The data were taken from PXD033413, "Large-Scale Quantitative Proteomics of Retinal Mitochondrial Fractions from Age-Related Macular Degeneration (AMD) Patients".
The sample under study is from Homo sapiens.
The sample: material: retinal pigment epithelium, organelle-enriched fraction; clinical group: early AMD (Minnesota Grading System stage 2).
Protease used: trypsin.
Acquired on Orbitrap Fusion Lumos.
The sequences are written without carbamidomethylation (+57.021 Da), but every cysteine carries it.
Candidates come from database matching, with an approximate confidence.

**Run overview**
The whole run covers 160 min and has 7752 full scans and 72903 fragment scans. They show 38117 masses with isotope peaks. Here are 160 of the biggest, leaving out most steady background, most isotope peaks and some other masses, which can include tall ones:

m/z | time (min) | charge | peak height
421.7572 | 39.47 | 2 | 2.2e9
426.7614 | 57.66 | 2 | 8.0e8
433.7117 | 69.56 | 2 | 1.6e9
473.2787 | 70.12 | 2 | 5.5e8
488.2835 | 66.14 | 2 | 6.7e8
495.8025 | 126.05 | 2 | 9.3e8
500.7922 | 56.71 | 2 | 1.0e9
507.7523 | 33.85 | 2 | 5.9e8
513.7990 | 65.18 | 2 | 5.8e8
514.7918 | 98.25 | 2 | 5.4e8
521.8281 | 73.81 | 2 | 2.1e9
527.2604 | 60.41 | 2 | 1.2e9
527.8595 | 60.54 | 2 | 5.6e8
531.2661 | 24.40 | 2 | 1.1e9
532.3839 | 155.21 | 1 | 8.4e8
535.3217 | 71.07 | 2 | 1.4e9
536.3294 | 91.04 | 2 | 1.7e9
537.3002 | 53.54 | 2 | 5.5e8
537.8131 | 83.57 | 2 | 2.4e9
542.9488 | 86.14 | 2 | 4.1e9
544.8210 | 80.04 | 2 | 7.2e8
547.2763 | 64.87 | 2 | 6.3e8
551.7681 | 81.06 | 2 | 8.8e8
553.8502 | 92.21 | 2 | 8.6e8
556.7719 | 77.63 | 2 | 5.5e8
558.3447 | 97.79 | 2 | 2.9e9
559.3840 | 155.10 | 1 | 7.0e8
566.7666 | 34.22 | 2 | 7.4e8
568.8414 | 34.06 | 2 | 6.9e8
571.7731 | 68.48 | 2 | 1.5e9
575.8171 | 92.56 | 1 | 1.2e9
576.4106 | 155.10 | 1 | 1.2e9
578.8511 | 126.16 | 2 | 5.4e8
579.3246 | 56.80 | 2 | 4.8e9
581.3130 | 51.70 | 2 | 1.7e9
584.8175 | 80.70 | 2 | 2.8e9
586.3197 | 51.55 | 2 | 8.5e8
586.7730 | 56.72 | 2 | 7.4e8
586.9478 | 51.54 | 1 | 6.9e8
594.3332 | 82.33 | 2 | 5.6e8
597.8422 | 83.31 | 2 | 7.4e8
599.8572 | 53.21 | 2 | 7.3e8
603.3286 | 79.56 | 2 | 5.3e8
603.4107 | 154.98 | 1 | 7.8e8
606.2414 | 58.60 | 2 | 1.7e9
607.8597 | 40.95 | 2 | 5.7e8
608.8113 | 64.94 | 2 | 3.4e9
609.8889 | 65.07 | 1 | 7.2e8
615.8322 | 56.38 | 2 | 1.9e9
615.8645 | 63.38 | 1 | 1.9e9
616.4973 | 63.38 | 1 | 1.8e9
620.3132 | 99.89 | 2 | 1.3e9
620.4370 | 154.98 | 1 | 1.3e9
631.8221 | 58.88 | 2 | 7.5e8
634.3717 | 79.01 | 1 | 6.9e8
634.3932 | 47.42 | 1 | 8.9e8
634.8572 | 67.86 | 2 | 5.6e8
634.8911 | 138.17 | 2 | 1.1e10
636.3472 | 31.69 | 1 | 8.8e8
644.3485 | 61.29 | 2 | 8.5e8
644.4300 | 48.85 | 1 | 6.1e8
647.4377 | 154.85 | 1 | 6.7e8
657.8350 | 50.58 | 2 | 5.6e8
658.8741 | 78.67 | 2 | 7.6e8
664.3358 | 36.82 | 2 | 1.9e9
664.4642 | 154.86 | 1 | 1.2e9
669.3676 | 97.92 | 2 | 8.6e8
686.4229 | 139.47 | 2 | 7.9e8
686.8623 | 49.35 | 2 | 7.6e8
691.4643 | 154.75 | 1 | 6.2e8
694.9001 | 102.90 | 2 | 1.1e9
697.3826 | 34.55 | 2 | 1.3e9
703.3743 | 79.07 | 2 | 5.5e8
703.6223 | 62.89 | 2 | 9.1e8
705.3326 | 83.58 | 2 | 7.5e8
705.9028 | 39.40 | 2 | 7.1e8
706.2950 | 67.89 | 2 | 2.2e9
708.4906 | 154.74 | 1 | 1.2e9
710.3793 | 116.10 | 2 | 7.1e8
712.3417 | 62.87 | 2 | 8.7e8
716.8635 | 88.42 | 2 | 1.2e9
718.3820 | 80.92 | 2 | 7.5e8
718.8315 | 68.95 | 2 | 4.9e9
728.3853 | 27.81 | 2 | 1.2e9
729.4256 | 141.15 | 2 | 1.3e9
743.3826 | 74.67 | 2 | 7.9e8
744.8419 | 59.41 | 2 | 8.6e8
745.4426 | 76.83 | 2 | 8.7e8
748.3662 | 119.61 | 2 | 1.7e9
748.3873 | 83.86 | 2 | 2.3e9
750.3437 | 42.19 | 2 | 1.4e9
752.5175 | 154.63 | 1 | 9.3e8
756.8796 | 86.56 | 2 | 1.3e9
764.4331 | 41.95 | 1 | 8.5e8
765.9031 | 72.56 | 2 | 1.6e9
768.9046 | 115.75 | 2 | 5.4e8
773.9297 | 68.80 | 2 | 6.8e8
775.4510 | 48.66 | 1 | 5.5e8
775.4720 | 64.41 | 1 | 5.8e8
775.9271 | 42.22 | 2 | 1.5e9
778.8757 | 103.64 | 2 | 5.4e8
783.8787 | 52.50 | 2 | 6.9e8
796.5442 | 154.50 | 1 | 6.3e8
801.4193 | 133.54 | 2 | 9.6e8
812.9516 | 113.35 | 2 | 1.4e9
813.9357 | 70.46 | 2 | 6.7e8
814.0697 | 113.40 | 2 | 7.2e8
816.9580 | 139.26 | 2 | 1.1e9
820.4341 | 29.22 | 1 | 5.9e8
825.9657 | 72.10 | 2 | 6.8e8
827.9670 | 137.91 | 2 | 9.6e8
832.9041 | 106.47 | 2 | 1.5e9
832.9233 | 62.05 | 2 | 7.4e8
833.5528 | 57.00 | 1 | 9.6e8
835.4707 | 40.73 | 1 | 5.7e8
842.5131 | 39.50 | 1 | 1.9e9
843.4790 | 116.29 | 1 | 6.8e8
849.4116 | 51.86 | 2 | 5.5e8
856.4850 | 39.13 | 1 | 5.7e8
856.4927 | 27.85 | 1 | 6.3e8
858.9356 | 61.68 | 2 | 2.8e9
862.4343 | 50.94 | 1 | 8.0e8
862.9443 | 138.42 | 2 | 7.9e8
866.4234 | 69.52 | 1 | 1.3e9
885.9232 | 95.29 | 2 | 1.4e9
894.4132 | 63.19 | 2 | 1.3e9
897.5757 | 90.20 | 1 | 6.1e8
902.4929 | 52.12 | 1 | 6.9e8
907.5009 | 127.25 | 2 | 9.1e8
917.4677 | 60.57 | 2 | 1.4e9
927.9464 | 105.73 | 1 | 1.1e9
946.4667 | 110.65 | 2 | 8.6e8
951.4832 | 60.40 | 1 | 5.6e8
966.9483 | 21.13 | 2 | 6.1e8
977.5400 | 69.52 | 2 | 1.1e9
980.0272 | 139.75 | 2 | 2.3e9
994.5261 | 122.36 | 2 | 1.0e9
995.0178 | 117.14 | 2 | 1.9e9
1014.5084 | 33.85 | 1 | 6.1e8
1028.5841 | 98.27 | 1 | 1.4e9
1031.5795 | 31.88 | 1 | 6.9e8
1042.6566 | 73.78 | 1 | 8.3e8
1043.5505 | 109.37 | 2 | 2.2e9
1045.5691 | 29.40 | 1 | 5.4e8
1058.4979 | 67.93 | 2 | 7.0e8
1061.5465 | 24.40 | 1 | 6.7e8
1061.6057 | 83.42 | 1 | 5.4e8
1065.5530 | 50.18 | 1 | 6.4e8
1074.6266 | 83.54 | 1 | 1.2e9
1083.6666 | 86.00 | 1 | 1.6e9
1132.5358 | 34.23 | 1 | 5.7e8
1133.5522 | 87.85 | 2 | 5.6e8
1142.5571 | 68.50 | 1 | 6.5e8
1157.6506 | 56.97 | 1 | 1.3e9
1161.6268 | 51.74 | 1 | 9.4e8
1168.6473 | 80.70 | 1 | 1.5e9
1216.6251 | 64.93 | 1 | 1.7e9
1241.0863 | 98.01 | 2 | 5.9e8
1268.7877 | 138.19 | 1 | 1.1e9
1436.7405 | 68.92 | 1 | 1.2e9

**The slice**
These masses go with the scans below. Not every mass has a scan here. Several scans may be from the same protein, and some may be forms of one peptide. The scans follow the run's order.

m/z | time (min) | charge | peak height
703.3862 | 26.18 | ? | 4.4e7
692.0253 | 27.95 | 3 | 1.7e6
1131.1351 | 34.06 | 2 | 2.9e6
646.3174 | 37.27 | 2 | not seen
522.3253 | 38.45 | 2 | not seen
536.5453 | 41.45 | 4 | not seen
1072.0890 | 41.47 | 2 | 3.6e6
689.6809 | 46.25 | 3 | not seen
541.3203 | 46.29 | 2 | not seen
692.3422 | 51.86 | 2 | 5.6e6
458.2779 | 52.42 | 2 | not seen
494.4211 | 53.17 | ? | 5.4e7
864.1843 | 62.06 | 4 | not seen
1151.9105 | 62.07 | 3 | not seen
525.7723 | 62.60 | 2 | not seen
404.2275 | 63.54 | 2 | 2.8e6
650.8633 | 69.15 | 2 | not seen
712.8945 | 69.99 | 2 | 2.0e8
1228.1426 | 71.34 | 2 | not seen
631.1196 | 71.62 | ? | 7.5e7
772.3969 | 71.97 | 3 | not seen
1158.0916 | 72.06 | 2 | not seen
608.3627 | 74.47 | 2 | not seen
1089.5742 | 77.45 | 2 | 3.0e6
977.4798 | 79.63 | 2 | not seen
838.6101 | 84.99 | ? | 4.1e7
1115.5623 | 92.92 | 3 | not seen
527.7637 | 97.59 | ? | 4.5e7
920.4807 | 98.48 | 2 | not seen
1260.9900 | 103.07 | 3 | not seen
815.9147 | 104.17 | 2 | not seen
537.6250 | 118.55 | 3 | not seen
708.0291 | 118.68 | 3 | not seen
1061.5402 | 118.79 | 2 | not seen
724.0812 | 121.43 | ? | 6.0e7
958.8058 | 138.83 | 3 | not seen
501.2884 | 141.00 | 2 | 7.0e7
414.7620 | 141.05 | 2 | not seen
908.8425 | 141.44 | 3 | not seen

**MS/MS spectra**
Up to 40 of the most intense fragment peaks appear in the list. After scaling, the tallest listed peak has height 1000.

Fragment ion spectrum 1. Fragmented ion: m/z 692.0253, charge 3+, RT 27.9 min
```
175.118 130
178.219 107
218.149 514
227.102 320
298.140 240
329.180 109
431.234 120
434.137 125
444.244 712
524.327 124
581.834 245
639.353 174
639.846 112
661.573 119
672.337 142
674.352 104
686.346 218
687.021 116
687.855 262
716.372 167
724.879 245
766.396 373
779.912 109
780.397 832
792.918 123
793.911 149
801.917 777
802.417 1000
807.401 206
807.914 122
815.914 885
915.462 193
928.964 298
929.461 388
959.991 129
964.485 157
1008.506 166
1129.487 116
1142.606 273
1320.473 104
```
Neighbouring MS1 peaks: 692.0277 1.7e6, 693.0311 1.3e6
First choice: RPLRPQVVTDDD[Dehydrated]GQAPEAK 80% / RPLRPQVVTDD[Dehydrated]DGQAPEAK 5%
These differ only in where the modification sits.
What each peak is, taking the likeliest candidate: 218.149 is y2+; 444.244 is y4+; 524.327 is b9++; 581.834 is b10++; 639.353 is b11++; 687.855 is b12++; 716.372 is b13++; 780.397 is b14++; 815.914 is b15++; 928.964 is b17++; 964.485 is b18++; 329.180 is y3-H2O+; 175.118 is b3-H2O++; 807.401 is b15-NH3++; 686.346 is precursor-NH3+++; 227.102 is internal PE; 298.140 is internal APE; 929.461 is b17++ isotope

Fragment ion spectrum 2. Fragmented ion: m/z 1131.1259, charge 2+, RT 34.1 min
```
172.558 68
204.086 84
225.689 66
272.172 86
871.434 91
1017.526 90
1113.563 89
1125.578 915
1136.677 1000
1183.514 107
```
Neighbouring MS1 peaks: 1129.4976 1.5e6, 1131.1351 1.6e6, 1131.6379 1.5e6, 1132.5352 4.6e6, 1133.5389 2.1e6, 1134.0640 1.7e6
First choice: LYGLILMSSFIFLSDTLSLK 60%
What each peak is: 1136.677 is y10+

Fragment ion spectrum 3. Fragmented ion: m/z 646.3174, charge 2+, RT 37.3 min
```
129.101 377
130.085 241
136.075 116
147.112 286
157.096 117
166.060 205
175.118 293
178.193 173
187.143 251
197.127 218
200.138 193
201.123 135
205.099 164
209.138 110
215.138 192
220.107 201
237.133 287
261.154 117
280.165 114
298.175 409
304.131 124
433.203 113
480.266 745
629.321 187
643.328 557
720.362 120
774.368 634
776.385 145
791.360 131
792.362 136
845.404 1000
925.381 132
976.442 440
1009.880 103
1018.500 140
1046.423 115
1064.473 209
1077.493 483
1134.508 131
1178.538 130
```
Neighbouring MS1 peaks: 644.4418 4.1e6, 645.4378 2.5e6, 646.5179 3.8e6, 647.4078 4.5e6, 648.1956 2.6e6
First choice: LTTMAMYPHAR 99%
What each peak is: 175.118 is y1+; 480.266 is y4+; 643.328 is y5+; 774.368 is y6+; 845.404 is y7+; 976.442 is y8+; 1077.493 is y9+; 1178.538 is y10+; 215.138 is b2+; 197.127 is b2-H2O+; 298.175 is b3-H2O+; 187.143 is a2+; 304.131 is internal TMA; 136.075 is Y immonium

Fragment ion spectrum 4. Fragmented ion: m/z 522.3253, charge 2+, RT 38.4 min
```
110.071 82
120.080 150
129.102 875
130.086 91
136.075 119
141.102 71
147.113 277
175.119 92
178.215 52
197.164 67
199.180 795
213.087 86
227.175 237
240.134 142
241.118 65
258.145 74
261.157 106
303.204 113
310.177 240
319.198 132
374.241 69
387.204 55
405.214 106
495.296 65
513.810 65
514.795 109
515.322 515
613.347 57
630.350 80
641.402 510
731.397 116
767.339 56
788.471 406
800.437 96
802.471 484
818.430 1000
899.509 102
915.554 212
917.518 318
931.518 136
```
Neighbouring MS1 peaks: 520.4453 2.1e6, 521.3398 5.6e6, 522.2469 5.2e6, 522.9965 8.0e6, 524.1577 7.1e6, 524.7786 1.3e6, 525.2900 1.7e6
First choice: KIGLETVGVK 90%
What each peak is: 147.113 is y1+; 303.204 is y3+; 802.471 is y8+; 915.554 is y9+; 129.102 is y1-H2O+; 130.086 is y1-NH3+; 513.810 is precursor-NH3++
Likely co-fragmented peptide: LLSTDPVTAK, 2+, precursor 522.80. Ions: 227.175 is b2+; 319.198 is y3+; 515.322 is y5+; 630.350 is y6+; 731.397 is y7+; 818.430 is y8+

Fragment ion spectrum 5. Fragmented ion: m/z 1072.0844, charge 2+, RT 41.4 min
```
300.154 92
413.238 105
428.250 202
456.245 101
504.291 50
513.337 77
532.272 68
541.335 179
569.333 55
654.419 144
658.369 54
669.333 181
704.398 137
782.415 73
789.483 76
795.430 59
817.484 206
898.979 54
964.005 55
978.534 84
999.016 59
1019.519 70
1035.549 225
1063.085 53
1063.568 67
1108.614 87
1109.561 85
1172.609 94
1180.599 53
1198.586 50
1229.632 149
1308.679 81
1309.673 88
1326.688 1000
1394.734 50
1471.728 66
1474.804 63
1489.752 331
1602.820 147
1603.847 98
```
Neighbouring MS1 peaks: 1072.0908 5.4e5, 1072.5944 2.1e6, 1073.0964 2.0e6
First choice: IKADIIYPGHGPVIHNAEAK 99%
What each peak is: 532.272 is y5+; 669.333 is y6+; 782.415 is y7+; 978.534 is y9+; 1035.549 is y10+; 1172.609 is y11+; 1229.632 is y12+; 1326.688 is y13+; 1489.752 is y14+; 1602.820 is y15+; 428.250 is b4+; 541.335 is b5+; 654.419 is b6+; 817.484 is b7+; 1108.614 is b10+; 898.979 is b17++; 999.016 is b19++; 1308.679 is y13-H2O+; 1309.673 is y13-NH3+; 1471.728 is y14-H2O+; 513.337 is a5+; 789.483 is a7+; 1063.085 is precursor-H2O++; 1063.568 is precursor-NH3++; 300.154 is internal ADI; 413.238 is internal ADII

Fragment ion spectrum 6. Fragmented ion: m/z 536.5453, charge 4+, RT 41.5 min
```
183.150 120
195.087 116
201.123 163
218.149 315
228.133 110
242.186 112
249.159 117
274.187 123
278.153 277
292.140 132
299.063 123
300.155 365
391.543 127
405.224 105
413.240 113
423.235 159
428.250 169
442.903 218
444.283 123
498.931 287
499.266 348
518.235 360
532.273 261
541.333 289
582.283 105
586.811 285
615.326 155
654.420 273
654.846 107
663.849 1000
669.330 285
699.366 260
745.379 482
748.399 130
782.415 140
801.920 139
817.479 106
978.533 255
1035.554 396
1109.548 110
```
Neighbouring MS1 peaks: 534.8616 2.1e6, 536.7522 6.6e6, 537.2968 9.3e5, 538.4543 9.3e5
Same neutral mass as scan 5, at another charge and at about the same time. Recurring here: that scan's b5+, b6+, b7+, y5+, y6+, y7+, y9+ and y10+.
First choice: IKADIIYPGHGPVIHNAEAK 99%
What each peak is: 218.149 is y2+; 532.273 is y5+; 669.330 is y6+; 782.415 is y7+; 978.533 is y9+; 1035.554 is y10+; 586.811 is y11++; 391.543 is y11+++; 615.326 is y12++; 663.849 is y13++; 442.903 is y13+++; 745.379 is y14++; 801.920 is y15++; 242.186 is b2+; 428.250 is b4+; 541.333 is b5+; 654.420 is b6+; 817.479 is b7+; 201.123 is y2-NH3+; 654.846 is y13-H2O++; 195.087 is internal GH; 292.140 is internal PGH; 300.155 is internal ADI; 413.240 is internal ADII

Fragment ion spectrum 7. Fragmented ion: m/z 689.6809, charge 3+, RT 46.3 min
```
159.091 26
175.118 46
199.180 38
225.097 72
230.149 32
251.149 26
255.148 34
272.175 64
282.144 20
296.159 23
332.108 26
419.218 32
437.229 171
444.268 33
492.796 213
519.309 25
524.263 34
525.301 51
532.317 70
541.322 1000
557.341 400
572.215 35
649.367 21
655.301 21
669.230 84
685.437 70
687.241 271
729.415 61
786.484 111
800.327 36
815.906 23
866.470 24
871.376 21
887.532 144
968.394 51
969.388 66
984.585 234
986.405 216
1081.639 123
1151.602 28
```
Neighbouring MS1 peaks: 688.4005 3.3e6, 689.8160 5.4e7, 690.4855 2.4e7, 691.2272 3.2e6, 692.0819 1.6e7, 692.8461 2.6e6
First choice: WLHSMTDDPPTTKPLTAR 99%
What each peak is: 175.118 is y1+; 557.341 is y5+; 685.437 is y6+; 786.484 is y7+; 887.532 is y8+; 444.268 is y8++; 984.585 is y9+; 492.796 is y9++; 1081.639 is y10+; 541.322 is y10++; 815.906 is y15++; 437.229 is b3+; 524.263 is b4+; 655.301 is b5+; 871.376 is b7+; 986.405 is b8+; 532.317 is y10-H2O++; 419.218 is b3-H2O+; 968.394 is b8-H2O+; 272.175 is a2+; 225.097 is internal HS; 230.149 is internal TK; 251.149 is internal LH; 296.159 is internal PPT; 332.108 is internal TDD; 525.301 is internal PPTTK; 159.091 is W immonium
Likely co-fragmented peptide: LIEGVHPGSLVEK, 2+, precursor 689.39. Ions: 649.367 is b6+; 729.415 is y7+; 866.470 is y8+; 1151.602 is y11+

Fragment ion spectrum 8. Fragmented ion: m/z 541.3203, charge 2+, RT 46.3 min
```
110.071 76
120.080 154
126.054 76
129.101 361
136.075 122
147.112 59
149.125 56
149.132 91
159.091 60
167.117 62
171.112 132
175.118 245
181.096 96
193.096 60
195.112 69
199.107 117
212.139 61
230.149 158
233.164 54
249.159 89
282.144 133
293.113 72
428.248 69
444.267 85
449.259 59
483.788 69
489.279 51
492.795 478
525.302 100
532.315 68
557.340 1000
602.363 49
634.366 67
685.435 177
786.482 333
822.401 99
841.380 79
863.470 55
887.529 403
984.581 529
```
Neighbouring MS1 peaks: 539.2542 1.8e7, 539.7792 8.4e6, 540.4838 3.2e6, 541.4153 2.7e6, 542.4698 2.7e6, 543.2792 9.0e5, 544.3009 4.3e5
Against scan 7, this peptide measures about 985.39 Da lighter. Recurring here: that scan's y1+, y5+, y6+, y7+, y8+, y8++, y9+ and y9++.
First choice: PPTTKPLTAR 99%
What each peak is: 175.118 is y1+; 557.340 is y5+; 685.435 is y6+; 786.482 is y7+; 887.529 is y8+; 444.267 is y8++; 984.581 is y9+; 492.795 is y9++; 195.112 is b2+; 525.302 is b5+; 483.788 is y9-H2O++; 167.117 is a2+; 532.315 is precursor-H2O++; 171.112 is internal PT-CO; 181.096 is internal PT-H2O; 199.107 is internal PT; 212.139 is internal TK-H2O; 230.149 is internal TK; 428.248 is internal PTTK

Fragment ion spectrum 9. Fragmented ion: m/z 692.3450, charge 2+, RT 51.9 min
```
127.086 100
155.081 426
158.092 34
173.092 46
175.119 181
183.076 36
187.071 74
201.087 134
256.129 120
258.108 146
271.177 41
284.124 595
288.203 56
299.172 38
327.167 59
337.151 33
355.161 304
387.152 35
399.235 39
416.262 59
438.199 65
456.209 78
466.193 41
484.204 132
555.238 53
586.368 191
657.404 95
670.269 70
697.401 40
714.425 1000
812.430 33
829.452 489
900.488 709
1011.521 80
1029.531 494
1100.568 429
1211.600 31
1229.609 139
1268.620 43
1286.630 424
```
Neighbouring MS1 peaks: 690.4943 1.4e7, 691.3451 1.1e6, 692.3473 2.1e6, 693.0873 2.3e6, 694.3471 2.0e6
First choice: PGEAEADGAGLQLR 99%
What each peak is: 175.119 is y1+; 288.203 is y2+; 416.262 is y3+; 586.368 is y5+; 657.404 is y6+; 714.425 is y7+; 829.452 is y8+; 900.488 is y9+; 1029.531 is y10+; 1100.568 is y11+; 1229.609 is y12+; 1286.630 is y13+; 155.081 is b2+; 284.124 is b3+; 355.161 is b4+; 484.204 is b5+; 555.238 is b6+; 670.269 is b7+; 158.092 is y1-NH3+; 271.177 is y2-NH3+; 399.235 is y3-NH3+; 697.401 is y7-NH3+; 812.430 is y8-NH3+; 1011.521 is y10-H2O+; 1211.600 is y12-H2O+; 1268.620 is y13-H2O+; 337.151 is b4-H2O+; 466.193 is b5-H2O+; 127.086 is a2+; 256.129 is a3+; 327.167 is a4+; 456.209 is a5+; 173.092 is internal EA-CO; 183.076 is internal EA-H2O; 187.071 is internal GE; 201.087 is internal EA; 258.108 is internal GEA; 299.172 is internal GLQ; 387.152 is internal GEAE

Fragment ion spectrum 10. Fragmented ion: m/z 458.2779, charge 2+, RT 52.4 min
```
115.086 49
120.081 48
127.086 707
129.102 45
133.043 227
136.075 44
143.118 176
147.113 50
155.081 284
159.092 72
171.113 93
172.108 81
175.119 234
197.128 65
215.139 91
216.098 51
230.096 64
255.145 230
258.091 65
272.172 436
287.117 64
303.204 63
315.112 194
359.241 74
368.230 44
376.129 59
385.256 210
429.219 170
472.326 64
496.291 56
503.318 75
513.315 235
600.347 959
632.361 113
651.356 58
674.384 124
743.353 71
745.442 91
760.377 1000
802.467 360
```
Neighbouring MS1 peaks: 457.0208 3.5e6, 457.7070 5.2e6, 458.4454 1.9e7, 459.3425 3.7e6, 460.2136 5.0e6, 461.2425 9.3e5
Relative to scan 4, the neutral mass is about 128.09 Da lighter. Recurring here: that scan's y1+, y3+ and y8+.
First choice: IGLETVGVK 90%
What each peak is: 147.113 is y1+; 303.204 is y3+; 503.318 is y5+; 632.361 is y6+; 745.442 is y7+; 802.467 is y8+; 171.113 is b2+; 129.102 is y1-H2O+; 143.118 is a2+

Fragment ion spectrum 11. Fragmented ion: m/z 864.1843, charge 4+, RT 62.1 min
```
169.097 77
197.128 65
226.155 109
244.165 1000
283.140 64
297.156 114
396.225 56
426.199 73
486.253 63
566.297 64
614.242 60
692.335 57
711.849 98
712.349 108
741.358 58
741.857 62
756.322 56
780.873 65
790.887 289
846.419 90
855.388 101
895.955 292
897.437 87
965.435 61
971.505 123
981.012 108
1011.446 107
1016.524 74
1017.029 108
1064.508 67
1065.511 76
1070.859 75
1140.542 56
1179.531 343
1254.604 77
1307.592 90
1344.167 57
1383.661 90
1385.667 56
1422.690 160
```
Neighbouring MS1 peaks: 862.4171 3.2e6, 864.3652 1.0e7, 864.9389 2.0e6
First choice: VPAQESQDVSGSRPAAPLIGAPANSEDTHLVDPK 90%
What each peak is: 244.165 is y2+; 1140.542 is y10+; 1254.604 is y11+; 1422.690 is y13+; 711.849 is y13++; 197.128 is b2+; 396.225 is b4+; 855.388 is b8+; 790.887 is b16++; 895.955 is b18++; 981.012 is b20++; 1016.524 is b21++; 1070.859 is b32+++; 226.155 is y2-H2O+; 169.097 is internal PA; 283.140 is internal PAN; 297.156 is internal PAQ; 426.199 is internal PAQE; 614.242 is internal PANSED; 712.349 is y13++ isotope; 1017.029 is b21++ isotope

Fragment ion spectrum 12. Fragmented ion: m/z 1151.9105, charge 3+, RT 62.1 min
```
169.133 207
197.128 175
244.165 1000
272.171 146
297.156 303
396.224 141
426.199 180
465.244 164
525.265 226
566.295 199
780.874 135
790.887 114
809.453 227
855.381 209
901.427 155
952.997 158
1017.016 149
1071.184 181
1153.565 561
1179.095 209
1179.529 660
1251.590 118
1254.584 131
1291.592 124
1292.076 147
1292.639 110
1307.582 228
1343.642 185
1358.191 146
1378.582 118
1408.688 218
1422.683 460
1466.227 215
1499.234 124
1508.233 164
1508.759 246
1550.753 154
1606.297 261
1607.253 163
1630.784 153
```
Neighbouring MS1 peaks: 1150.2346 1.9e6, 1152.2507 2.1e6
The same neutral mass as scan 11, in a different charge state and at about the same time. The peaks in common include that scan's b2+, b4+, b8+, b16++, y2+, y11+ and y13+.
First choice: VPAQESQDVSGSRPAAPLIGAPANSEDTHLVDPK 90%
What each peak is: 244.165 is y2+; 809.453 is y7+; 1254.584 is y11+; 1422.683 is y13+; 1550.753 is y15+; 197.128 is b2+; 396.224 is b4+; 525.265 is b5+; 855.381 is b8+; 790.887 is b16++; 169.133 is a2+; 297.156 is internal PAQ; 426.199 is internal PAQE; 465.244 is internal HLVD

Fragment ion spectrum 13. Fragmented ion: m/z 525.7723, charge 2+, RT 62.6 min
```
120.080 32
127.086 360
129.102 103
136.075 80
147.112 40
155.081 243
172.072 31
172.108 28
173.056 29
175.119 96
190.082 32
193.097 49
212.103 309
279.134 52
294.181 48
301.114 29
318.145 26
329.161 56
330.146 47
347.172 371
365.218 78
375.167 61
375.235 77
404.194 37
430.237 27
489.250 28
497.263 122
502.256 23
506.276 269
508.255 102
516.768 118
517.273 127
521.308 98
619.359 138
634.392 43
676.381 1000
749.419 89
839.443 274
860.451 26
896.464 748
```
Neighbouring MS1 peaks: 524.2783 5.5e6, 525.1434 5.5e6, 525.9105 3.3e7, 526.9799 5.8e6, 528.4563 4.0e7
First choice: GPGYGIMSIR 99%
What each peak is: 175.119 is y1+; 375.235 is y3+; 506.276 is y4+; 619.359 is y5+; 676.381 is y6+; 839.443 is y7+; 896.464 is y8+; 497.263 is y9++; 155.081 is b2+; 212.103 is b3+; 375.167 is b4+; 489.250 is y4-NH3+; 127.086 is a2+; 347.172 is a4+; 516.768 is precursor-H2O++; 318.145 is internal PGY; 136.075 is Y immonium; 517.273 is precursor-H2O++ isotope

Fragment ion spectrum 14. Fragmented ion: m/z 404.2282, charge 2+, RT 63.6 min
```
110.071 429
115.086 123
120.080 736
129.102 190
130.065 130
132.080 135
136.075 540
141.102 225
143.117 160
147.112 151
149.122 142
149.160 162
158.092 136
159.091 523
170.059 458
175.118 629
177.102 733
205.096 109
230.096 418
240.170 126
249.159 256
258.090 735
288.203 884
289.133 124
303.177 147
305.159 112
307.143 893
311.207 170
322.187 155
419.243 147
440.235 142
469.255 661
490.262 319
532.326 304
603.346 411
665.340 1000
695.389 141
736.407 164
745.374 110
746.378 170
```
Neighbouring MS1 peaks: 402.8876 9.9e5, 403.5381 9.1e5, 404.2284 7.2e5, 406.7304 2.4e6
First choice: AVS[Dehydrated]VFFR 85%
What each peak is: 175.118 is y1+; 322.187 is y2+; 469.255 is y3+; 736.407 is y6+; 158.092 is y1-NH3+; 305.159 is y2-NH3+; 143.117 is a2+; 120.080 is F immonium

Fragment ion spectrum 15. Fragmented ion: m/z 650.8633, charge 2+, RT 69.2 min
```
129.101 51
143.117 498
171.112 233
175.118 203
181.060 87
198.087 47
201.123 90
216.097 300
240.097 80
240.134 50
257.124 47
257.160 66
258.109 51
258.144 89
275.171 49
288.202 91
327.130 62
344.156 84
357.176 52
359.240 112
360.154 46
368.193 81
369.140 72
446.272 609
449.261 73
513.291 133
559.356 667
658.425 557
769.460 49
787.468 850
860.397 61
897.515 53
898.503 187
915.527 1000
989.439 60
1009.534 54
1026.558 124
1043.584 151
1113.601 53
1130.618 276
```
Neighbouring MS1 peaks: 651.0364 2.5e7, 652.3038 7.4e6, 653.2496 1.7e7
First choice: GLSQQEVISALR 99%
What each peak is: 175.118 is y1+; 288.202 is y2+; 359.240 is y3+; 446.272 is y4+; 559.356 is y5+; 658.425 is y6+; 787.468 is y7+; 915.527 is y8+; 1043.584 is y9+; 1130.618 is y10+; 171.112 is b2+; 258.144 is b3+; 769.460 is y7-H2O+; 897.515 is y8-H2O+; 898.503 is y8-NH3+; 449.261 is y8-H2O++; 1026.558 is y9-NH3+; 513.291 is y9-H2O++; 1113.601 is y10-NH3+; 240.134 is b3-H2O+; 368.193 is b4-H2O+; 143.117 is a2+; 198.087 is internal SQ-H2O; 201.123 is internal LS; 216.097 is internal SQ; 240.097 is internal QE-H2O; 257.124 is internal QQ; 258.109 is internal QE; 344.156 is internal SQQ; 357.176 is internal QEV

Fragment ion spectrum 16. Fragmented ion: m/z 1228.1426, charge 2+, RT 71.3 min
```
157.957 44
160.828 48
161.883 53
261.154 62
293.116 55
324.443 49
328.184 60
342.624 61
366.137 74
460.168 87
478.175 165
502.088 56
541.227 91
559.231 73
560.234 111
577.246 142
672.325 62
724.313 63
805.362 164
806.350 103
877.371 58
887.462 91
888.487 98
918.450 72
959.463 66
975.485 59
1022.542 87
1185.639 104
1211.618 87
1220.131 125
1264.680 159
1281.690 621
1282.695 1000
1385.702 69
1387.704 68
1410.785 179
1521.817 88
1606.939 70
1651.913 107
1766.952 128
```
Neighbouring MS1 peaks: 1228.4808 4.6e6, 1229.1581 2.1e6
First choice: SSTSDVLDIQKPPLSHQTFLNK 90%
What each peak is: 261.154 is y2+; 887.462 is y7+; 1281.690 is y11+; 478.175 is b5+; 577.246 is b6+; 805.362 is b8+; 918.450 is b9+; 1264.680 is y11-NH3+; 460.168 is b5-H2O+; 559.231 is b6-H2O+; 672.325 is b7-H2O+; 959.463 is b18-NH3++; 328.184 is internal DVL

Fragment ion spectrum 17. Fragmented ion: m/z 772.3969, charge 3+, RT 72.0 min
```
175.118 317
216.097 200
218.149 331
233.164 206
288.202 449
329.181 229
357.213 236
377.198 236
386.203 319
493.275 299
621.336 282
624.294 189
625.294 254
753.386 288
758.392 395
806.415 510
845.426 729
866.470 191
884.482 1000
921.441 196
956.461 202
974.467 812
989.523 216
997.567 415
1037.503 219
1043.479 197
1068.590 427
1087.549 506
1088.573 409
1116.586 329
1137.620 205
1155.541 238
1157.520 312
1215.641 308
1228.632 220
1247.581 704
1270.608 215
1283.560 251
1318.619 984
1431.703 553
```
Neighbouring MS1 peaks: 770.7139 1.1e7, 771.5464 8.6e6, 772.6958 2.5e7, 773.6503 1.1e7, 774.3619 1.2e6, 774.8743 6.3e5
First choice: KIDGQQTIIACIESHQFQAK 99%
What each peak is: 218.149 is y2+; 493.275 is y4+; 621.336 is y5+; 758.392 is y6+; 845.426 is y7+; 974.467 is y8+; 1087.549 is y9+; 1247.581 is y10+; 624.294 is y10++; 1318.619 is y11+; 1431.703 is y12+; 1037.503 is y18++; 357.213 is b3+; 386.203 is b7++; 884.482 is b8+; 997.567 is b9+; 1228.632 is b11+; 329.181 is y3-NH3+; 956.461 is y8-H2O+; 753.386 is b7-H2O+; 377.198 is b7-H2O++; 866.470 is b8-H2O+
Likely co-fragmented peptide: GAVYSFDPVGSYQR, 2+, precursor 773.37. Ions: 175.118 is y1+; 625.294 is b6+; 806.415 is y7+; 921.441 is y8+; 1155.541 is y10+

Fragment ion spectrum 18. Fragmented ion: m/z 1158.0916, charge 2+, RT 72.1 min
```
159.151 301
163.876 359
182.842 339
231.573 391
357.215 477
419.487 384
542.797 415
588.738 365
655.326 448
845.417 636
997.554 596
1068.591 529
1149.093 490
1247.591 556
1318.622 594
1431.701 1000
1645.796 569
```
The same neutral mass as scan 17, in a different charge state and at about the same time. Shared peaks include that scan's b3+, b9+, y7+, y10+, y11+ and y12+.
First choice: KIDGQQTIIACIESHQFQAK 90%
What each peak is: 845.417 is y7+; 1247.591 is y10+; 1318.622 is y11+; 1431.701 is y12+; 357.215 is b3+; 997.554 is b9+; 1068.591 is b10+; 1149.093 is precursor-H2O++

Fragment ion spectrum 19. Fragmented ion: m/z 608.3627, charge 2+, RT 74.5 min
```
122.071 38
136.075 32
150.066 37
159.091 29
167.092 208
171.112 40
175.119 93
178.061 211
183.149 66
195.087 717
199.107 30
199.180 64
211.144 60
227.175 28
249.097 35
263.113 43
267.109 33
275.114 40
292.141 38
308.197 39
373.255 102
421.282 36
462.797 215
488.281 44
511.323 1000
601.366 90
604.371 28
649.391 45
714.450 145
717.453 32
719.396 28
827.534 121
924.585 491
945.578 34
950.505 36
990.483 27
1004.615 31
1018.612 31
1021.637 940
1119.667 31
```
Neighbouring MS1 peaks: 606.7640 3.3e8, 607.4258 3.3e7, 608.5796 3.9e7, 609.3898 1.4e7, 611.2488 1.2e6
First choice: GHPPLLLDVVR 99%
What each peak is: 175.119 is y1+; 373.255 is y3+; 488.281 is y4+; 601.366 is y5+; 714.450 is y6+; 827.534 is y7+; 924.585 is y8+; 462.797 is y8++; 1021.637 is y9+; 511.323 is y9++; 195.087 is b2+; 292.141 is b3+; 1004.615 is y9-NH3+; 167.092 is a2+; 183.149 is internal PL-CO; 199.180 is internal LL-CO; 211.144 is internal PL; 227.175 is internal LL; 308.197 is internal PPL; 421.282 is internal PPLL; 649.391 is internal PPLLLD

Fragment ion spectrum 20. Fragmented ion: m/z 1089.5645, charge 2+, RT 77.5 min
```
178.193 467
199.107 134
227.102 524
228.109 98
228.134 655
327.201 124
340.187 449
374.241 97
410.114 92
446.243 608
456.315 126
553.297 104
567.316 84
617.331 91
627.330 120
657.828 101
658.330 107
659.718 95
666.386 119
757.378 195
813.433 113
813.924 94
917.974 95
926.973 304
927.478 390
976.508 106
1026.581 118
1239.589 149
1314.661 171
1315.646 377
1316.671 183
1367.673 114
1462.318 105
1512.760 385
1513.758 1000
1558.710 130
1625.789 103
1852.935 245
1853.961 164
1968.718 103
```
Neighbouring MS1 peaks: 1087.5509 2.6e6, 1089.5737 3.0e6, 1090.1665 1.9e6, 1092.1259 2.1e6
First choice: INVPELPTPDEDNKLEVQK 90%
What each peak is: 374.241 is y3+; 1314.661 is y11+; 657.828 is y11++; 1512.760 is y13+; 813.433 is y14++; 228.134 is b2+; 327.201 is b3+; 553.297 is b5+; 666.386 is b6+; 917.974 is y16-NH3++; 340.187 is internal PEL; 658.330 is y11++ isotope

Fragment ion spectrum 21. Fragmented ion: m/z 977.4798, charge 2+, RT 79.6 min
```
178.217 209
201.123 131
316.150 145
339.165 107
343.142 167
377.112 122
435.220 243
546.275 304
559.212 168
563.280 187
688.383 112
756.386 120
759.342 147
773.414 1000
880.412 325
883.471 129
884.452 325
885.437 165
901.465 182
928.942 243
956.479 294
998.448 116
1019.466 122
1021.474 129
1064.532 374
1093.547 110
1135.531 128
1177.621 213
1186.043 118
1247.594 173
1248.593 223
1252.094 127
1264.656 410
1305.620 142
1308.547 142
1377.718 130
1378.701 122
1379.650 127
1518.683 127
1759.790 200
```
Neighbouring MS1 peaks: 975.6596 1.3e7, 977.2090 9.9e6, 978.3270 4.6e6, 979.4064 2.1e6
First choice: LSCSELSLYQPLQNSSK 99%
What each peak is: 435.220 is y4+; 563.280 is y5+; 773.414 is y7+; 901.465 is y8+; 1064.532 is y9+; 1177.621 is y10+; 1264.656 is y11+; 1377.718 is y12+; 201.123 is b2+; 756.386 is y7-NH3+; 883.471 is y8-H2O+; 884.452 is y8-NH3+; 343.142 is b3-H2O+; 559.212 is b5-H2O+; 759.342 is b7-H2O+; 377.112 is internal CSE

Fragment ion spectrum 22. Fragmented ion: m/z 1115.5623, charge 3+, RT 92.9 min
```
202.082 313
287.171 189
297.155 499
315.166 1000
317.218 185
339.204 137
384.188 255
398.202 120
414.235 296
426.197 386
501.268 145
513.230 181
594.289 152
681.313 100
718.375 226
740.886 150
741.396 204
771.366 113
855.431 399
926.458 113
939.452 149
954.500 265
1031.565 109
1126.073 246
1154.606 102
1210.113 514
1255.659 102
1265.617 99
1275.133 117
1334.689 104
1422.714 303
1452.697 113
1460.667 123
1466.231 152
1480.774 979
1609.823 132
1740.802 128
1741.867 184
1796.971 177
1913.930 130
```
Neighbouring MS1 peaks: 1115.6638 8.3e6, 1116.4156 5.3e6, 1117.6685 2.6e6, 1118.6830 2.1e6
First choice: NSLVSPAQEPAPLQTAMEPQTTVVHNATDGIK 90%
What each peak is: 317.218 is y3+; 718.375 is y7+; 855.431 is y8+; 954.500 is y9+; 1154.606 is y11+; 1255.659 is y12+; 1480.774 is y14+; 740.886 is y14++; 1609.823 is y15+; 1126.073 is y21++; 1210.113 is y23++; 1422.714 is y27++; 1466.231 is y28++; 202.082 is b2+; 315.166 is b3+; 414.235 is b4+; 501.268 is b5+; 926.458 is b9+; 297.155 is b3-H2O+; 287.171 is a3+; 339.204 is internal PLQ; 384.188 is internal SPAQ; 426.197 is internal PAQE; 594.289 is internal PAQEPA

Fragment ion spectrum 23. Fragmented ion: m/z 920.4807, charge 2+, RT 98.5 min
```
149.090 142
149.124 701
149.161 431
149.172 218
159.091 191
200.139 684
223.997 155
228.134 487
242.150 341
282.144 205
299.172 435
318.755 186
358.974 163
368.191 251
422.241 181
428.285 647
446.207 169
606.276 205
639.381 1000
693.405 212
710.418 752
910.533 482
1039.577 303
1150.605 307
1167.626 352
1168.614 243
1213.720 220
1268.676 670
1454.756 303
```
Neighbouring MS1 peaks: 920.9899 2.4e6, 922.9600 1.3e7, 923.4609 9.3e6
First choice: NLASWTQESIAPNPLAK 99%
What each peak is: 428.285 is y4+; 639.381 is y6+; 710.418 is y7+; 910.533 is y9+; 1039.577 is y10+; 1167.626 is y11+; 1268.676 is y12+; 1454.756 is y13+; 228.134 is b2+; 299.172 is b3+; 1150.605 is y11-NH3+; 282.144 is b3-NH3+; 368.191 is b4-H2O+; 200.139 is a2+; 422.241 is internal PNPL; 159.091 is W immonium

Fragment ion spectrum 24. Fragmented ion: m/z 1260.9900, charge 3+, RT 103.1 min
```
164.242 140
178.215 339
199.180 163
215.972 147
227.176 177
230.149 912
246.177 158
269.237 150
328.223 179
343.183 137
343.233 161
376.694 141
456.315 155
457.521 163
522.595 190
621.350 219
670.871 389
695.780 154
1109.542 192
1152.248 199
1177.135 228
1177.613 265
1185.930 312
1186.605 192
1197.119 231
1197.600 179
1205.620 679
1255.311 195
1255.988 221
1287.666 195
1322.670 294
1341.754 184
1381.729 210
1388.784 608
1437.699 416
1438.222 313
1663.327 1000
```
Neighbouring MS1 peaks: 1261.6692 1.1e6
First choice: LITKPQNLNDAYGPPSNFLEIDVSNPQTVGVGR[Methyl]GR 30%
What each peak is: 621.350 is y12++; 670.871 is y13++; 1177.135 is y22++; 1205.620 is y23++; 1322.670 is y25++; 1663.327 is y31++; 227.176 is b2+; 328.223 is b3+; 456.315 is b4+; 1197.119 is y23-NH3++; 199.180 is a2+; 1255.311 is precursor-NH3+++; 343.233 is internal ITK

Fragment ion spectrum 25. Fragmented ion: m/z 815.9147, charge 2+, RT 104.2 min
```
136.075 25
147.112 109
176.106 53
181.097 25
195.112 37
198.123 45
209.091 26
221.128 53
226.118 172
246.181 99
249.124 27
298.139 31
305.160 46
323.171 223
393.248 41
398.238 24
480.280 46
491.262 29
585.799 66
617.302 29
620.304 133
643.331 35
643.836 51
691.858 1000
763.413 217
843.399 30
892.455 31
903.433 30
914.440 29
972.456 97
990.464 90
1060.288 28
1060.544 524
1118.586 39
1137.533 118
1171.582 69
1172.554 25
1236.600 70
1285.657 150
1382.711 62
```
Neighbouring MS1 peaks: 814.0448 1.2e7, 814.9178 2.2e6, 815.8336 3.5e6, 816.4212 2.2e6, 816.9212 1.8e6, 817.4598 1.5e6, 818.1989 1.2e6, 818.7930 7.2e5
First choice: FTPPQPAEPWSFVK 99%
What each peak is: 147.112 is y1+; 246.181 is y2+; 393.248 is y3+; 480.280 is y4+; 763.413 is y6+; 892.455 is y7+; 1060.544 is y9+; 1285.657 is y11+; 643.331 is y11++; 1382.711 is y12+; 691.858 is y12++; 249.124 is b2+; 1171.582 is y10-NH3+; 585.799 is y10-H2O++; 221.128 is a2+; 195.112 is internal PP; 198.123 is internal PQ-CO; 226.118 is internal PQ; 298.139 is internal PAE; 323.171 is internal PPQ; 491.262 is internal PPQPA; 620.304 is internal PPQPAE; 643.836 is y11++ isotope

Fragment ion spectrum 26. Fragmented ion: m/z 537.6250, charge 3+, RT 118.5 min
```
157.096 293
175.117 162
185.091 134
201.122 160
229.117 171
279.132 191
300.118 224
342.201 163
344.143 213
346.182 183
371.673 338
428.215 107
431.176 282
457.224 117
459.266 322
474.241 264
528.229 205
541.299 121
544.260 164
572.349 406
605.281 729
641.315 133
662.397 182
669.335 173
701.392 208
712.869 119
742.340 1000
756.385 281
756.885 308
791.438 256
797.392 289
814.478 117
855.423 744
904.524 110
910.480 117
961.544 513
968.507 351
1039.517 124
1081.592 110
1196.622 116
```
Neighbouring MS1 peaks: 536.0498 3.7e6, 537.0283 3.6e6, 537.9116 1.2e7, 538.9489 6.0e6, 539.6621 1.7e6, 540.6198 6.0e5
First choice: N[Deamidated]GVHFLQLELINGR 95%
What each peak is: 175.117 is y1+; 346.182 is y3+; 459.266 is y4+; 572.349 is y5+; 701.392 is y6+; 814.478 is y7+; 669.335 is b6+; 797.392 is b7+; 910.480 is b8+; 1039.517 is b9+

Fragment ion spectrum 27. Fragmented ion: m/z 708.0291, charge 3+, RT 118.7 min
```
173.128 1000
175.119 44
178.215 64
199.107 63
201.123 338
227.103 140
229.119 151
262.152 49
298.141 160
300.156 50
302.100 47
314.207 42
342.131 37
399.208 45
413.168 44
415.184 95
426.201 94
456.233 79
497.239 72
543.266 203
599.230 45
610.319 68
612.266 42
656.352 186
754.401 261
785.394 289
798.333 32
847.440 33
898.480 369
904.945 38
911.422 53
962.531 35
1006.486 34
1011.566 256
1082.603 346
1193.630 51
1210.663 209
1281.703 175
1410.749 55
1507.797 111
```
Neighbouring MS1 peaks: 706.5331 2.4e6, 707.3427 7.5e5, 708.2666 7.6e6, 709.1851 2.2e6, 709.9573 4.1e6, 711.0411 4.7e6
First choice: SILDADPEAQALLEISGHSR 99%
What each peak is: 175.119 is y1+; 262.152 is y2+; 399.208 is y3+; 456.233 is y4+; 543.266 is y5+; 656.352 is y6+; 785.394 is y7+; 898.480 is y8+; 1011.566 is y9+; 1082.603 is y10+; 1210.663 is y11+; 1281.703 is y12+; 1410.749 is y13+; 1507.797 is y14+; 754.401 is y14++; 847.440 is y16++; 904.945 is y17++; 201.123 is b2+; 314.207 is b3+; 1193.630 is y11-NH3+; 173.128 is a2+; 199.107 is internal PE-CO; 227.103 is internal PE; 229.119 is internal LD; 298.141 is internal PEA; 300.156 is internal LDA; 302.100 is internal DAD; 342.131 is internal DPE; 413.168 is internal ADPE; 415.184 is internal LDAD; 426.201 is internal PEAQ; 497.239 is internal PEAQA; 610.319 is internal PEAQAL

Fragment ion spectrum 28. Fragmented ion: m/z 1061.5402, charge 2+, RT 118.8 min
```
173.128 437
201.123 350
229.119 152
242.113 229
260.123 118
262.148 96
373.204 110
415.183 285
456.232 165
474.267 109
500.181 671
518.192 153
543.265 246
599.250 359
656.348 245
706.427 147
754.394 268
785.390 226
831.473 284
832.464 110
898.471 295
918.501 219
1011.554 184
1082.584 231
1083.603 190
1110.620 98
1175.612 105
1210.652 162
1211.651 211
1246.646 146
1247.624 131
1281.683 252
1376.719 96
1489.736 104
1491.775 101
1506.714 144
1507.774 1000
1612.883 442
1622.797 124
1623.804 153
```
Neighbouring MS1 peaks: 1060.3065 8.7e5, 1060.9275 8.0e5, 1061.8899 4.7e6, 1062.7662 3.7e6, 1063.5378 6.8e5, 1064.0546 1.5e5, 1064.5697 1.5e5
Same neutral mass as scan 27, at another charge and at about the same time. Shared peaks include that scan's y7+, y8+, y9+, y10+, y11+, y12+, y14+ and y14++.
First choice: SILDADPEAQALLEISGHSR 99%
What each peak is: 262.148 is y2+; 456.232 is y4+; 543.265 is y5+; 656.348 is y6+; 785.390 is y7+; 898.471 is y8+; 1011.554 is y9+; 1082.584 is y10+; 1210.652 is y11+; 1281.683 is y12+; 1507.774 is y14+; 754.394 is y14++; 1622.797 is y15+; 201.123 is b2+; 173.128 is a2+; 229.119 is internal LD; 415.183 is internal LDAD; 1211.651 is y11+ isotope; 1623.804 is y15+ isotope

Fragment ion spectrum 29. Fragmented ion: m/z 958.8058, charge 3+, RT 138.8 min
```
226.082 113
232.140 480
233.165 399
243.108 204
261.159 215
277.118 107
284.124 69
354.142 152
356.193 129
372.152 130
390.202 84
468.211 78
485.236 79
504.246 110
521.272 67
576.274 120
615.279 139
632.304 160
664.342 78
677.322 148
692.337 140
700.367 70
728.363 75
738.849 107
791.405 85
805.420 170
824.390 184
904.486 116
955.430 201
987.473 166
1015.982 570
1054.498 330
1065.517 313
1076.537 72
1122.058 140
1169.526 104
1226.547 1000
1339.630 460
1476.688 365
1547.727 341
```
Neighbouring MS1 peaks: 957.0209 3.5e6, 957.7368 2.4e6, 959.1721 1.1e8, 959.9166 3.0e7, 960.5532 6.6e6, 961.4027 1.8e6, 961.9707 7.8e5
First choice: LFENQLVGPESIAHIGDVMFTGTADGR 99%
What each peak is: 232.140 is y2+; 576.274 is y6+; 677.322 is y7+; 824.390 is y8+; 955.430 is y9+; 1054.498 is y10+; 1169.526 is y11+; 1226.547 is y12+; 1339.630 is y13+; 1476.688 is y14+; 738.849 is y14++; 1547.727 is y15+; 987.473 is y19++; 1015.982 is y20++; 1065.517 is y21++; 1122.058 is y22++; 261.159 is b2+; 390.202 is b3+; 504.246 is b4+; 632.304 is b5+; 615.279 is b5-NH3+; 728.363 is b6-NH3+; 233.165 is a2+; 243.108 is internal NQ; 277.118 is internal FE; 284.124 is internal GPE; 354.142 is internal ENQ-H2O; 356.193 is internal NQL; 372.152 is internal ENQ; 485.236 is internal ENQL

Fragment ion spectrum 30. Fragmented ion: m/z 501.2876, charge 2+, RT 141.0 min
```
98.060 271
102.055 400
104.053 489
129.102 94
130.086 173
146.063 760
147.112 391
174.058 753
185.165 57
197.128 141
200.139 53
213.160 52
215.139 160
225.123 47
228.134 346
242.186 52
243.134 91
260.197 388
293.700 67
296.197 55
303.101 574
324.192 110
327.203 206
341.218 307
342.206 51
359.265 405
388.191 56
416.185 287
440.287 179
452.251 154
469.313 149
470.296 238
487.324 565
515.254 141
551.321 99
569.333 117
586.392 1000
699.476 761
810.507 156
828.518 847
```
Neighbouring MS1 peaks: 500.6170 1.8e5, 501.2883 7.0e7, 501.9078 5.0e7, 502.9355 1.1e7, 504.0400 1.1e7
First choice: [Acetyl]-MELVQVLK 99%
What each peak is: 147.112 is y1+; 260.197 is y2+; 359.265 is y3+; 487.324 is y4+; 586.392 is y5+; 293.700 is y5++; 699.476 is y6+; 828.518 is y7+; 174.058 is b1+; 303.101 is b2+; 416.185 is b3+; 515.254 is b4+; 129.102 is y1-H2O+; 130.086 is y1-NH3+; 242.186 is y2-H2O+; 469.313 is y4-H2O+; 470.296 is y4-NH3+; 810.507 is y7-H2O+; 146.063 is a1+; 388.191 is a3+; 185.165 is internal LV-CO; 200.139 is internal VQ-CO; 213.160 is internal LV; 215.139 is internal EL-CO; 225.123 is internal EL-H2O; 228.134 is internal VQ; 243.134 is internal EL; 327.203 is internal VQV; 341.218 is internal LVQ; 440.287 is internal LVQV; 102.055 is E immonium; 104.053 is M immonium

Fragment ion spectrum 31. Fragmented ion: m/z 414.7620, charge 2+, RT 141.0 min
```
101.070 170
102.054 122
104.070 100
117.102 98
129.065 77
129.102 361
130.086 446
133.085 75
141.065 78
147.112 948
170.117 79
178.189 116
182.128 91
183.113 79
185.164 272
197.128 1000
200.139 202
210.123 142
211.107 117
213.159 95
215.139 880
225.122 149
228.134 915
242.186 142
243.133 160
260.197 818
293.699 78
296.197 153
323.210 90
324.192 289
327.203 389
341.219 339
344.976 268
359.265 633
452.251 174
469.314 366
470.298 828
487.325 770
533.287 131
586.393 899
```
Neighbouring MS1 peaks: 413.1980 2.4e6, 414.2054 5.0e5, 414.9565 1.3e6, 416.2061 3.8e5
Against scan 30, the neutral mass is about 173.05 Da lighter. Recurring here: scan 30's y1+, y2+, y3+, y4+, y5+ and y5++. Shifted by that mass: scan 30's b3+ to 243.133 (b2+ here).
First choice: ELVQVLK 99%
What each peak is: 147.112 is y1+; 260.197 is y2+; 359.265 is y3+; 487.325 is y4+; 586.393 is y5+; 293.699 is y5++; 243.133 is b2+; 129.102 is y1-H2O+; 130.086 is y1-NH3+; 242.186 is y2-H2O+; 469.314 is y4-H2O+; 470.298 is y4-NH3+; 225.122 is b2-H2O+; 324.192 is b3-H2O+; 452.251 is b4-H2O+; 102.054 is a1+; 215.139 is a2+; 185.164 is internal LV-CO; 200.139 is internal VQ-CO; 213.159 is internal LV; 228.134 is internal VQ; 327.203 is internal VQV; 341.219 is internal LVQ; 101.070 is Q immonium

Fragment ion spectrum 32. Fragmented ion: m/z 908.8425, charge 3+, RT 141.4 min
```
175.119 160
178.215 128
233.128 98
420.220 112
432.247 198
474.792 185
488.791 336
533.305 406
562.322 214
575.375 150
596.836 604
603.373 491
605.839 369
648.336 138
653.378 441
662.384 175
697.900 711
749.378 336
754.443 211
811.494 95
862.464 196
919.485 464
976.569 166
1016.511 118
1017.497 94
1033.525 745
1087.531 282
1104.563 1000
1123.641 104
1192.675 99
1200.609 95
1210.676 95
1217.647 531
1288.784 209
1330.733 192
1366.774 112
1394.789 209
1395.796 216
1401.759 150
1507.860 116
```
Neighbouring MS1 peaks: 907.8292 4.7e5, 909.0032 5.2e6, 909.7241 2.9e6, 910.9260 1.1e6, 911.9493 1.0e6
First choice: LRPHVPYLFSLALLANGLTDLSSAR 99%
What each peak is: 175.119 is y1+; 420.220 is y4+; 533.305 is y5+; 648.336 is y6+; 749.378 is y7+; 862.464 is y8+; 919.485 is y9+; 1033.525 is y10+; 1104.563 is y11+; 1217.647 is y12+; 1330.733 is y13+; 1401.759 is y14+; 603.373 is b5+; 432.247 is b7++; 976.569 is b8+; 488.791 is b8++; 1123.641 is b9+; 562.322 is b9++; 1210.676 is b10+; 605.839 is b10++; 662.384 is b11++; 1394.789 is b12+; 697.900 is b12++; 754.443 is b13++; 1087.531 is y11-NH3+; 1200.609 is y12-NH3+; 596.836 is b10-H2O++; 653.378 is b11-H2O++; 575.375 is a5+; 1395.796 is b12+ isotope

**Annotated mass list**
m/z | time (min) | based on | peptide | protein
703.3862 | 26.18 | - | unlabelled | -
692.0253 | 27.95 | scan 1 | RPLRPQVVTDDD[Dehydrated]GQAPEAK (site uncertain) | APMAP
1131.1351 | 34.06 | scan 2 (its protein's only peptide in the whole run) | LYGLILMSSFIFLSDTLSLK (uncertain) | ADGRG4, if the peptide is right (rests on one peptide)
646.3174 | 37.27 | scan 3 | LTTMAMYPHAR | a variant or close relative of RHOT1
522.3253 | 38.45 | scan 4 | KIGLETVGVK | TXNRD1
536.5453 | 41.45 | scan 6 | IKADIIYPGHGPVIHNAEAK | LACTB2
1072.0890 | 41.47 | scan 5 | IKADIIYPGHGPVIHNAEAK | LACTB2
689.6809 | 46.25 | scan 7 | WLHSMTDDPPTTKPLTAR | NDUFA12
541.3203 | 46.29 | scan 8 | PPTTKPLTAR | NDUFA12
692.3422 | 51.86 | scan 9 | PGEAEADGAGLQLR | SLC16A8
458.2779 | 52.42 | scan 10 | IGLETVGVK | TXNRD1
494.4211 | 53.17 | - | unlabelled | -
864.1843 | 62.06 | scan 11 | VPAQESQDVSGSRPAAPLIGAPANSEDTHLVDPK | CDKN1B
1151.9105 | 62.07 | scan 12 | VPAQESQDVSGSRPAAPLIGAPANSEDTHLVDPK | CDKN1B
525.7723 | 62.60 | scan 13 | GPGYGIMSIR | BCKDHA
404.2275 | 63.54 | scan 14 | AVS[Dehydrated]VFFR | SLC16A8
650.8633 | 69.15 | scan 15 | GLSQQEVISALR | PTPN13
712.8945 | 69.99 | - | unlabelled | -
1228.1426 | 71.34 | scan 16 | SSTSDVLDIQKPPLSHQTFLNK | PTPN13
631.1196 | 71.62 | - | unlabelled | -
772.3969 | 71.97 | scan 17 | KIDGQQTIIACIESHQFQAK | CAPZA2
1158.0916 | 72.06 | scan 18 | KIDGQQTIIACIESHQFQAK | CAPZA2
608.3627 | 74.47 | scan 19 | GHPPLLLDVVR | PEX11B
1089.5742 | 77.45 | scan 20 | INVPELPTPDEDNKLEVQK | ZW10
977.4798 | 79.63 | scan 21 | LSCSELSLYQPLQNSSK | PTPN13
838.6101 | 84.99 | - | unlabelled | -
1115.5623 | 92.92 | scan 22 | NSLVSPAQEPAPLQTAMEPQTTVVHNATDGIK | CAMK2G
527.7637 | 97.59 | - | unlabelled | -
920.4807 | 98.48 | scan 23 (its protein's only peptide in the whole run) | NLASWTQESIAPNPLAK | OSCP1 (rests on one peptide)
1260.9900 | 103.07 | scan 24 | LITKPQNLNDAYGPPSNFLEIDVSNPQTVGVGR[Methyl]GR (only a guess) | SNX3, if the peptide is right
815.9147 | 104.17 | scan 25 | FTPPQPAEPWSFVK | CES1
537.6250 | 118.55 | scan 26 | N[Deamidated]GVHFLQLELINGR | PREB
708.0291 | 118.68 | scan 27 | SILDADPEAQALLEISGHSR | MEAK7
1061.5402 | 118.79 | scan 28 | SILDADPEAQALLEISGHSR | MEAK7
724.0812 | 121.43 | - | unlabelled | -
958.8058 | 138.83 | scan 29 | LFENQLVGPESIAHIGDVMFTGTADGR | APMAP
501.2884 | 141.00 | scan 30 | [Acetyl]-MELVQVLK | NDUFA12
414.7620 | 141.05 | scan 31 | ELVQVLK | NDUFA12
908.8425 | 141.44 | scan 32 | LRPHVPYLFSLALLANGLTDLSSAR | SLC16A8

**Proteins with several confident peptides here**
- Scans 1 and 29: 2 peptides of Adipocyte plasma membrane-associated protein (APMAP, Q9HDC9). These scans cover residues 11-29 and 94-120 of its 416 residues.
- Scans 4 and 10: 2 peptides of Thioredoxin reductase 1, cytoplasmic (TXNRD1, Q16881). These scans cover residues 449-458 of its 649 residues.
- Scans 7, 8, 30 and 31: 4 peptides of NADH dehydrogenase [ubiquinone] 1 alpha subcomplex subunit 12 (NDUFA12, Q9UI09). These scans cover residues 1-8 and 89-106 of its 145 residues.
- Scans 9, 14 and 32: 3 peptides of Monocarboxylate transporter 3 (SLC16A8, O95907). These scans cover residues 38-44, 217-230 and 315-339 of its 504 residues.
- Scans 15, 16 and 21: 3 peptides of Tyrosine-protein phosphatase non-receptor type 13 (PTPN13, Q12923). These scans cover residues 214-235, 935-951 and 1564-1575 of its 2485 residues.